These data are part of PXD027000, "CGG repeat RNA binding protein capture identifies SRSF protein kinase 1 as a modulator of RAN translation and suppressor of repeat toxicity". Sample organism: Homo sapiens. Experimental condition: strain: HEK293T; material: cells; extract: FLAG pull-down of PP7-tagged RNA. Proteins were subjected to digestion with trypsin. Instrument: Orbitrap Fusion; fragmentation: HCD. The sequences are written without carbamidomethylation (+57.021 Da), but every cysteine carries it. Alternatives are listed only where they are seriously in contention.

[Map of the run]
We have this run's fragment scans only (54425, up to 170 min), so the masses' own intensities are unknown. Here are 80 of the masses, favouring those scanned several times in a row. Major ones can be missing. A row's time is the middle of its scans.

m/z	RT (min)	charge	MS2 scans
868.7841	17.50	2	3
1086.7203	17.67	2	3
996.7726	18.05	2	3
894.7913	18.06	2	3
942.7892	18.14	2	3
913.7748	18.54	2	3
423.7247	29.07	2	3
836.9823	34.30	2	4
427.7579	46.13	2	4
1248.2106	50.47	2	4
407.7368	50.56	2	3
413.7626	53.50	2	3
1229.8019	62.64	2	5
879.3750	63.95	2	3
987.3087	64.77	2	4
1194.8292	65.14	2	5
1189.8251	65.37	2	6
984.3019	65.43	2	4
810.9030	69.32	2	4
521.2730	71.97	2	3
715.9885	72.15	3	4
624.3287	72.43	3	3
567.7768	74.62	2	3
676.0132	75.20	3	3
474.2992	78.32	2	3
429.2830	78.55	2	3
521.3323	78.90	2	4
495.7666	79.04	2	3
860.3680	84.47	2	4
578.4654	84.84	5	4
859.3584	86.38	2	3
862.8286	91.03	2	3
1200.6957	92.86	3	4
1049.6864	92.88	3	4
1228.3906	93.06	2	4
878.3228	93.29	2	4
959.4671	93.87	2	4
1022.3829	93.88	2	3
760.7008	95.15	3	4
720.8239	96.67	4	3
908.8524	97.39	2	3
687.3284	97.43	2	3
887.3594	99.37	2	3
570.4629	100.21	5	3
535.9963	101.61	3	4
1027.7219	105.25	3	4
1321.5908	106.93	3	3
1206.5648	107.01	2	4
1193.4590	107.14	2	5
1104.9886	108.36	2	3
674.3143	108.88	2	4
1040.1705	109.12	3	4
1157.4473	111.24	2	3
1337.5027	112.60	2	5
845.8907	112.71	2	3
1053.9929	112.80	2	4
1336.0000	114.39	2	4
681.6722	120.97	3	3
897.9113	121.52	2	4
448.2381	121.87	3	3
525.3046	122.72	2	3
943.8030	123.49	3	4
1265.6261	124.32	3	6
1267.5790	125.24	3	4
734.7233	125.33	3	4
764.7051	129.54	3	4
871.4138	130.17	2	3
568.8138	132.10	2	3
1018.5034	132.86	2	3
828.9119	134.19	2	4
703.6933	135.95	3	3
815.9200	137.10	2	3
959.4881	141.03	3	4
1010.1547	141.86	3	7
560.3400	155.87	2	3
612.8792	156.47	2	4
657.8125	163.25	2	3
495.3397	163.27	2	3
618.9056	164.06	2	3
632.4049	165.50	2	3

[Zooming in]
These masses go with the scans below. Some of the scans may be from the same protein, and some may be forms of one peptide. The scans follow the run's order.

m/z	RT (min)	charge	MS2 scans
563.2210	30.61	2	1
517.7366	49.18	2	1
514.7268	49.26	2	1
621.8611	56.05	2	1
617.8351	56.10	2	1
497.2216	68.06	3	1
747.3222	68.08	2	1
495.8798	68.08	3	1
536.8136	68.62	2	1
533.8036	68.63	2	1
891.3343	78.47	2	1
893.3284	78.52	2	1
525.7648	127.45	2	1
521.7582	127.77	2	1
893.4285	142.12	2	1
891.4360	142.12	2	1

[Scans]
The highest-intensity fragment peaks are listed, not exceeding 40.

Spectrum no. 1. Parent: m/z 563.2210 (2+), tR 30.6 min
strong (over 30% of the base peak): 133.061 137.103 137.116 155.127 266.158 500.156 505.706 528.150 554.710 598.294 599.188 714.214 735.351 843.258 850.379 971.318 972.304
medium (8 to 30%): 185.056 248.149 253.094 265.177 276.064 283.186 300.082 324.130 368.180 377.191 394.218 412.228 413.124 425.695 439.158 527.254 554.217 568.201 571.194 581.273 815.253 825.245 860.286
Identified fragments:
155.127  y1 +K[Label:13C(6)15N(2)]
283.186  y2 +Q
412.228  y3 +E
527.254  y4 +D
598.294  y5 +A
735.351  y6 +H
368.180  y6(2+)
850.379  y7 +D
425.695  y7(2+)
505.706  y8(2+) +C
276.064  b2 +DC
528.150  b4 +DH
599.188  b5 +A
714.214  b6 +D
843.258  b7 +E
971.318  b8 +Q
137.116  y1-18
265.177  y2-18
266.158  y2-17
394.218  y3-18
825.245  b7-18
413.124  b7-18(2+)
500.156  a4
571.194  a5
554.217  precursor-18(2+)
554.710  precursor-17(2+)
253.094  int DH
324.130  int DHA
439.158  int DHAD
Putative peptide: DCDHADEQK[Label:13C(6)15N(2)] 0.99
Source protein: CCHC-type zinc finger nucleic acid binding protein (CNBP, P62633)

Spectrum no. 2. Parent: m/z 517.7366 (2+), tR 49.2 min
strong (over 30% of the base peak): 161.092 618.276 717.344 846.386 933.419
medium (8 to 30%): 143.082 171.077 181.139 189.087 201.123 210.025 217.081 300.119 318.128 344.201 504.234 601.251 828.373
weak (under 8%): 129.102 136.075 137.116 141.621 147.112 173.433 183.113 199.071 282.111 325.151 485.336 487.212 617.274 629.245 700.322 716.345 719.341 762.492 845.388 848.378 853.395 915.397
Identified fragments:
181.139  y1 +R[Label:13C(6)]
344.201  y2 +Y
504.234  y3 +C
618.276  y4 +N
717.344  y5 +V
846.386  y6 +E
933.419  y7 +S
189.087  b2 +TS
318.128  b3 +E
601.251  y4-17
700.322  y5-17
828.373  y6-18
171.077  b2-18
300.119  b3-18
161.092  a2
199.071  int SE-18
217.081  int SE
136.075  Imm-Y
Putative peptide: TSEVNCYR[Label:13C(6)] 0.99
Source protein: CCHC-type zinc finger nucleic acid binding protein (CNBP, P62633)

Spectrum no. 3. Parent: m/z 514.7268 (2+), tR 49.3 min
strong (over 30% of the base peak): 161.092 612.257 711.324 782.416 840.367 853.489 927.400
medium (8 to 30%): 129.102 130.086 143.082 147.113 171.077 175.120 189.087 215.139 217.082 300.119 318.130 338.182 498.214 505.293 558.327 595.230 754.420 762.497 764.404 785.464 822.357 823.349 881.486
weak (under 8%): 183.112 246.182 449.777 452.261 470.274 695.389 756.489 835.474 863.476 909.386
Compared with scan 2, this peptide measures about 6.02 Da lighter. Recurring here: that scan's b2 and b3. Shifted by that mass: scan 2's y1 to 175.120, y2 to 338.182, y3 to 498.214, y4 to 612.257, y5 to 711.324.
Identified fragments:
175.120  y1 +R
338.182  y2 +Y
498.214  y3 +C
612.257  y4 +N
711.324  y5 +V
840.367  y6 +E
927.400  y7 +S
189.087  b2 +TS
318.130  b3 +E
595.230  y4-17
822.357  y6-18
909.386  y7-18
171.077  b2-18
300.119  b3-18
161.092  a2
217.082  int SE
Putative peptide: TSEVNCYR 0.99
Source protein: CCHC-type zinc finger nucleic acid binding protein (CNBP, P62633)

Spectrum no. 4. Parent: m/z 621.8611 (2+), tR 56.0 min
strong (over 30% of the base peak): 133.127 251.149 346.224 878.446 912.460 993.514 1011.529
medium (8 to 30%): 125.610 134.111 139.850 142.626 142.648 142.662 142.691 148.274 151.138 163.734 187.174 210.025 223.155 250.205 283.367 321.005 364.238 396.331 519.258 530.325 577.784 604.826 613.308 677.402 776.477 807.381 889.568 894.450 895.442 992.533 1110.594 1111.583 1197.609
Identified fragments:
151.138  y1 +K[Label:2H(4)]
250.205  y2 +V
912.460  y8
1011.529  y9 +V
1110.594  y10 +V
894.450  b8
993.514  b9 +V
133.127  y1-18
134.111  y1-17
677.402  y6-18
895.442  y8-17
Putative peptide: K[Label:2H(4)]VVGCSCVVVK[Label:2H(4)] 0.99
Source protein: Small ribosomal subunit protein eS12 (RPS12, P25398)

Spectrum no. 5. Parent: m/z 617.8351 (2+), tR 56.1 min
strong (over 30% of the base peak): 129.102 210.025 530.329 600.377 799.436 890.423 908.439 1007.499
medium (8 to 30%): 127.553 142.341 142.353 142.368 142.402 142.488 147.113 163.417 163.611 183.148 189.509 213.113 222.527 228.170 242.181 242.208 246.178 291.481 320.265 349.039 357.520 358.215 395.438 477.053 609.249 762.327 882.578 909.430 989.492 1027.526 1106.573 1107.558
Identified fragments:
147.113  y1 +K
246.178  y2 +V
908.439  y8
1007.499  y9 +V
1106.573  y10 +V
228.170  b2 +KV
890.423  b8
989.492  b9 +V
129.102  y1-18
Putative peptide: KVVGCSCVVVK 0.99
Source protein: Small ribosomal subunit protein eS12 (RPS12, P25398)

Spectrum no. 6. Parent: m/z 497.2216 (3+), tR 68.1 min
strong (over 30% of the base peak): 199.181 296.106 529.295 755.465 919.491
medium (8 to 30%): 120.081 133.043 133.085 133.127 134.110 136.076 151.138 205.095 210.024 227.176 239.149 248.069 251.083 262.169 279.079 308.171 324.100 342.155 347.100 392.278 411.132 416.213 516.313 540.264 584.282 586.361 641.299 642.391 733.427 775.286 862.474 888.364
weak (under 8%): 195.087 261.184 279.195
Identified fragments:
151.138  y1 +K[Label:2H(4)]
279.195  y2 +Q
392.278  y3 +I
586.361  y5 +GH
733.427  y6 +F
862.474  y7 +E
919.491  y8 +G
540.264  y9(2+) +C
324.100  b2 +CY
411.132  b3 +S
133.127  y1-18
134.110  y1-17
261.184  y2-18
262.169  y2-17
133.043  a1
296.106  a2
195.087  int GH
205.095  int FG
248.069  int SC
308.171  int GHI
342.155  int FGH
347.100  int CGE
120.081  Imm-F
136.076  Imm-Y
Putative peptide: CYSCGEFGHIQK[Label:2H(4)] 0.99
Source protein: CCHC-type zinc finger nucleic acid binding protein (CNBP, P62633)

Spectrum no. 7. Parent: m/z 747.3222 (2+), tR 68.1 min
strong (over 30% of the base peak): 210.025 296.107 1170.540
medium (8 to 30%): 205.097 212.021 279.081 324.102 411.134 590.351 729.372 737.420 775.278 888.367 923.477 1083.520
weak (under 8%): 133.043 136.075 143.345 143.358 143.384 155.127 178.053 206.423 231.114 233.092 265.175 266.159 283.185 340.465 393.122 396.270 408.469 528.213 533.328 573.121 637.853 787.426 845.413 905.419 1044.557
Relative to scan 6, the neutral mass is about 3.99 Da heavier. Recurring here: that scan's b2 and b3. Shifted by that mass: that scan's y1 to 155.127, y2 to 283.185, y3 to 396.270, y5 to 590.351, y6 to 737.420.
Identified fragments:
155.127  y1 +K[Label:13C(6)15N(2)]
283.185  y2 +Q
396.270  y3 +I
533.328  y4 +H
590.351  y5 +G
737.420  y6 +F
923.477  y8 +GE
1083.520  y9 +C
1170.540  y10 +S
324.102  b2 +CY
411.134  b3 +S
265.175  y2-18
266.159  y2-17
393.122  b3-18
133.043  a1
296.107  a2
205.097  int FG
136.075  Imm-Y
Putative peptide: CYSCGEFGHIQK[Label:13C(6)15N(2)] 0.99
Source protein: CCHC-type zinc finger nucleic acid binding protein (CNBP, P62633)

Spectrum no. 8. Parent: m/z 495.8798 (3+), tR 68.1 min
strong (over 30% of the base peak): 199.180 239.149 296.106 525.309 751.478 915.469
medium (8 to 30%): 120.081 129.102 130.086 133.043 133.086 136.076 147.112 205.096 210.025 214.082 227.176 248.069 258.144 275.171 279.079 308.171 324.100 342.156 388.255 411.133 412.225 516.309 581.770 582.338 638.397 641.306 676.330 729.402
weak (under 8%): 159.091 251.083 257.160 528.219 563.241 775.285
Against scan 6, this peptide measures about 4.03 Da lighter. Shared peaks include scan 6's b2 and b3. Moved by the same mass: scan 6's y1 to 147.112, y2 to 275.171, y3 to 388.255, y5 to 582.338, y6 to 729.402.
Identified fragments:
147.112  y1 +K
275.171  y2 +Q
388.255  y3 +I
525.309  y4 +H
582.338  y5 +G
729.402  y6 +F
915.469  y8 +GE
581.770  y10(2+) +SC
324.100  b2 +CY
411.133  b3 +S
129.102  y1-18
130.086  y1-17
257.160  y2-18
258.144  y2-17
133.043  a1
296.106  a2
205.096  int FG
248.069  int SC
308.171  int GHI
342.156  int FGH
120.081  Imm-F
136.076  Imm-Y
Putative peptide: CYSCGEFGHIQK 0.99
Source protein: CCHC-type zinc finger nucleic acid binding protein (CNBP, P62633)

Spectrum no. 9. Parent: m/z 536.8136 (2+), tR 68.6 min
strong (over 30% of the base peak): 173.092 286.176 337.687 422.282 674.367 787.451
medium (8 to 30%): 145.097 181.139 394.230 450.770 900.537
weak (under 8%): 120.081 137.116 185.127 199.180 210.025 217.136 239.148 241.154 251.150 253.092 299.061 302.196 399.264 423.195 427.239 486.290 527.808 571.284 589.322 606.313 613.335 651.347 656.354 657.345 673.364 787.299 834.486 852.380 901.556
Identified fragments:
181.139  y1 +R[Label:13C(6)]
422.282  y4 +GLA
674.367  y6 +HD
337.687  y6(2+)
787.451  y7 +I
394.230  y7(2+)
900.537  y8 +L
450.770  y8(2+)
486.290  y9(2+) +A
173.092  b2 +TA
286.176  b3 +L
399.264  b4 +I
651.347  b6 +HD
656.354  y6-18
657.345  y6-17
145.097  a2
527.808  precursor-18(2+)
185.127  int AL
251.150  int IH
253.092  int HD
Putative peptide: TALIHDGLAR[Label:13C(6)] 0.99
Source protein: Small ribosomal subunit protein eS12 (RPS12, P25398)

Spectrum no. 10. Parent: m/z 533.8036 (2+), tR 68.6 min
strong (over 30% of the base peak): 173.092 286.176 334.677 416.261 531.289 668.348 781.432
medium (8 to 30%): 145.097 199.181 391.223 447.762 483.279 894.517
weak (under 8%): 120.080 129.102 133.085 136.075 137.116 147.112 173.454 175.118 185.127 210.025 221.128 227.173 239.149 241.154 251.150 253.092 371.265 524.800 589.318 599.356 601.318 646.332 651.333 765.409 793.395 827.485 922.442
Compared with scan 9, this peptide measures about 6.02 Da lighter. Recurring here: scan 9's b2 and b3. Moved by the same mass, divided by the ion's charge: scan 9's y1 to 175.118, y4 to 416.261, y6 to 668.348, y6(2+) to 334.677, y7 to 781.432.
Identified fragments:
175.118  y1 +R
416.261  y4 +GLA
531.289  y5 +D
668.348  y6 +H
334.677  y6(2+)
781.432  y7 +I
391.223  y7(2+)
894.517  y8 +L
447.762  y8(2+)
483.279  y9(2+) +A
173.092  b2 +TA
286.176  b3 +L
145.097  a2
524.800  precursor-18(2+)
185.127  int AL
251.150  int IH
253.092  int HD
Putative peptide: TALIHDGLAR 0.99
Source protein: Small ribosomal subunit protein eS12 (RPS12, P25398)

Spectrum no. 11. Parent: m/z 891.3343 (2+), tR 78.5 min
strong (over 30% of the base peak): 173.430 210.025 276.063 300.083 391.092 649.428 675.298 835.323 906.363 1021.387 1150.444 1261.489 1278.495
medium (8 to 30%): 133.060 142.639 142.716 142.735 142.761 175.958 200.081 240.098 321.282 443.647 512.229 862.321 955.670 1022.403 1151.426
Identified fragments:
512.229  y4
675.298  y5 +Y
835.323  y6 +C
906.363  y7 +A
1021.387  y8 +D
1150.444  y9 +E
1278.495  y10 +Q
276.063  b2 +DC
391.092  b3 +D
Putative peptide: DCDLQEDACYNCGR[Label:13C(6)] 0.99
Source protein: CCHC-type zinc finger nucleic acid binding protein (CNBP, P62633)

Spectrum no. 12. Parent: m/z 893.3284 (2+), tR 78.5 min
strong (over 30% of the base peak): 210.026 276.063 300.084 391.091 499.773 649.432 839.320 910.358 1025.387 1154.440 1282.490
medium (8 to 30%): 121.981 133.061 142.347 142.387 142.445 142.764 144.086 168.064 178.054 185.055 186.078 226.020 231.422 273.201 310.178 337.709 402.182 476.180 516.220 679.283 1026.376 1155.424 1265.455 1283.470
Compared with scan 11, this peptide measures about 3.99 Da heavier. The peaks in common include scan 11's b2 and b3. Moved by the same mass: that scan's y4 to 516.220, y5 to 679.283, y6 to 839.320, y7 to 910.358, y8 to 1025.387.
Identified fragments:
402.182  y3 +CGR[Label:13C(6)15N(4)]
516.220  y4 +N
679.283  y5 +Y
839.320  y6 +C
910.358  y7 +A
1025.387  y8 +D
1154.440  y9 +E
1282.490  y10 +Q
276.063  b2 +DC
391.091  b3 +D
1265.455  y10-17
Putative peptide: DCDLQEDACYNCGR[Label:13C(6)15N(4)] 0.99
Source protein: CCHC-type zinc finger nucleic acid binding protein (CNBP, P62633)

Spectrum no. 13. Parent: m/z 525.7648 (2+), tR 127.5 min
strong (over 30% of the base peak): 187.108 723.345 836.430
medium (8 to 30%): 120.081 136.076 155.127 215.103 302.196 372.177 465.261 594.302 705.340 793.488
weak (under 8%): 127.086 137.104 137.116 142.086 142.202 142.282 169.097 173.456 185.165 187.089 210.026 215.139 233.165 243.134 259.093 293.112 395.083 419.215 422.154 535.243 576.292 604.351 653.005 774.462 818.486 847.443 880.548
Identified fragments:
155.127  y1 +K[Label:13C(6)15N(2)]
302.196  y2 +F
465.261  y3 +Y
594.302  y4 +E
723.345  y5 +E
836.430  y6 +I
215.103  b2 +DV
137.116  y1-18
576.292  y4-18
705.340  y5-18
187.108  a2
215.139  int IE-28
243.134  int IE
259.093  int EE
293.112  int EY
372.177  int IEE
422.154  int EEY
535.243  int IEEY
120.081  Imm-F
136.076  Imm-Y
Putative peptide: DVIEEYFK[Label:13C(6)15N(2)] 0.99
Source protein: Small ribosomal subunit protein eS12 (RPS12, P25398)

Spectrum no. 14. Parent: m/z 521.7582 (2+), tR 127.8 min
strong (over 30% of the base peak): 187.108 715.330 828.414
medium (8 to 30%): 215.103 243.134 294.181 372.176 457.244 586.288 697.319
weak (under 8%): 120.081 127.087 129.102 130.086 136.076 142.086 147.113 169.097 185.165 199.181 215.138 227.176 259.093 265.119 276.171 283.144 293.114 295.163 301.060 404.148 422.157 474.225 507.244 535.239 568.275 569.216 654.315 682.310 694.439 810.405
Against scan 13, this peptide measures about 8.01 Da lighter. The peaks in common include scan 13's b2. Moved by the same mass: scan 13's y1 to 147.113, y2 to 294.181, y3 to 457.244, y4 to 586.288, y5 to 715.330.
Identified fragments:
147.113  y1 +K
294.181  y2 +F
457.244  y3 +Y
586.288  y4 +E
715.330  y5 +E
828.414  y6 +I
215.103  b2 +DV
129.102  y1-18
130.086  y1-17
276.171  y2-18
568.275  y4-18
697.319  y5-18
810.405  y6-18
187.108  a2
215.138  int IE-28
243.134  int IE
259.093  int EE
265.119  int EY-28
293.114  int EY
372.176  int IEE
404.148  int EEY-18
422.157  int EEY
535.239  int IEEY
120.081  Imm-F
136.076  Imm-Y
Putative peptide: DVIEEYFK 0.99
Source protein: Small ribosomal subunit protein eS12 (RPS12, P25398)

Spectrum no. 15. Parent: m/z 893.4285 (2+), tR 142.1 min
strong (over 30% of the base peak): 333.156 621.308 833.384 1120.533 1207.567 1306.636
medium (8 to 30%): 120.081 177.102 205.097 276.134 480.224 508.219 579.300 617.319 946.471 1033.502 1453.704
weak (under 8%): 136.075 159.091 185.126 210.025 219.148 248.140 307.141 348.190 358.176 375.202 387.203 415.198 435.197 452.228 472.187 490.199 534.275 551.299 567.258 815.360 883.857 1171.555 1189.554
Identified fragments:
185.126  y1 +R[Label:13C(6)15N(4)]
348.190  y2 +Y
508.219  y3 +C
621.308  y4 +I
833.384  y6 +PD
946.471  y7 +L
1033.502  y8 +S
1120.533  y9 +S
1207.567  y10 +S
1306.636  y11 +V
1453.704  y12 +F
205.097  b2 +GF
333.156  b3 +Q
480.224  b4 +F
1189.554  y10-18
177.102  a2
452.228  a4
248.140  int FQ-28
276.134  int FQ
375.202  int QFV
120.081  Imm-F
136.075  Imm-Y
Putative peptide: GFQFVSSSLPDICYR[Label:13C(6)15N(4)] 0.99
Source protein: CCHC-type zinc finger nucleic acid binding protein (CNBP, P62633)

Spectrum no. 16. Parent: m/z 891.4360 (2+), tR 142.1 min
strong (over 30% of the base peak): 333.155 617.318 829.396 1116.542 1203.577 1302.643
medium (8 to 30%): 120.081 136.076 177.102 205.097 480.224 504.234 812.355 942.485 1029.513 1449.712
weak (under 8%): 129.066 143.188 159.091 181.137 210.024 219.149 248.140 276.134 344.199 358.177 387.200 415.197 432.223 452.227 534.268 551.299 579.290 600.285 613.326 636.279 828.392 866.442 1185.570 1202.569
Against scan 15, the neutral mass is about 3.98 Da lighter. Shared peaks include scan 15's b2, b3 and b4. Shifted by that mass: scan 15's y1 to 181.137, y2 to 344.199, y3 to 504.234, y4 to 617.318, y6 to 829.396.
Identified fragments:
181.137  y1 +R[Label:13C(6)]
344.199  y2 +Y
504.234  y3 +C
617.318  y4 +I
829.396  y6 +PD
942.485  y7 +L
1029.513  y8 +S
1116.542  y9 +S
1203.577  y10 +S
1302.643  y11 +V
1449.712  y12 +F
205.097  b2 +GF
333.155  b3 +Q
480.224  b4 +F
579.290  b5 +V
600.285  y4-17
1185.570  y10-18
177.102  a2
452.227  a4
551.299  a5
248.140  int FQ-28
276.134  int FQ
120.081  Imm-F
136.076  Imm-Y
Putative peptide: GFQFVSSSLPDICYR[Label:13C(6)] 0.99
Source protein: CCHC-type zinc finger nucleic acid binding protein (CNBP, P62633)

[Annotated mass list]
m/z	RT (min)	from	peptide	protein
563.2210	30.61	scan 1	DCDHADEQK[Label:13C(6)15N(2)]	CNBP
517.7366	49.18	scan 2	TSEVNCYR[Label:13C(6)]	CNBP
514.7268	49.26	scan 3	TSEVNCYR	CNBP
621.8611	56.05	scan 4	K[Label:2H(4)]VVGCSCVVVK[Label:2H(4)]	RPS12
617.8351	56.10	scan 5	KVVGCSCVVVK	RPS12
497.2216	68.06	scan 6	CYSCGEFGHIQK[Label:2H(4)]	CNBP
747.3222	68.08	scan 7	CYSCGEFGHIQK[Label:13C(6)15N(2)]	CNBP
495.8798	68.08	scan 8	CYSCGEFGHIQK	CNBP
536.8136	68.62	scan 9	TALIHDGLAR[Label:13C(6)]	RPS12
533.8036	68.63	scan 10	TALIHDGLAR	RPS12
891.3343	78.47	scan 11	DCDLQEDACYNCGR[Label:13C(6)]	CNBP
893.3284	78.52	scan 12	DCDLQEDACYNCGR[Label:13C(6)15N(4)]	CNBP
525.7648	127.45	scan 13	DVIEEYFK[Label:13C(6)15N(2)]	RPS12
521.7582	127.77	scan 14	DVIEEYFK	RPS12
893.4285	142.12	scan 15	GFQFVSSSLPDICYR[Label:13C(6)15N(4)]	CNBP
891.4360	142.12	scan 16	GFQFVSSSLPDICYR[Label:13C(6)]	CNBP

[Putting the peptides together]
- Scans 1, 2, 3, 6, 7, 8, 11, 12, 15 and 16: 5 peptides of CCHC-type zinc finger nucleic acid binding protein (CNBP, P62633). These scans cover residues 42-56, 66-79, 110-130 and 153-160 of its 177 residues.
- Scans 4, 5, 9, 10, 13 and 14: 3 peptides of Small ribosomal subunit protein eS12 (RPS12, P25398). These scans cover residues 24-33, 102-112 and 122-129 of its 132 residues.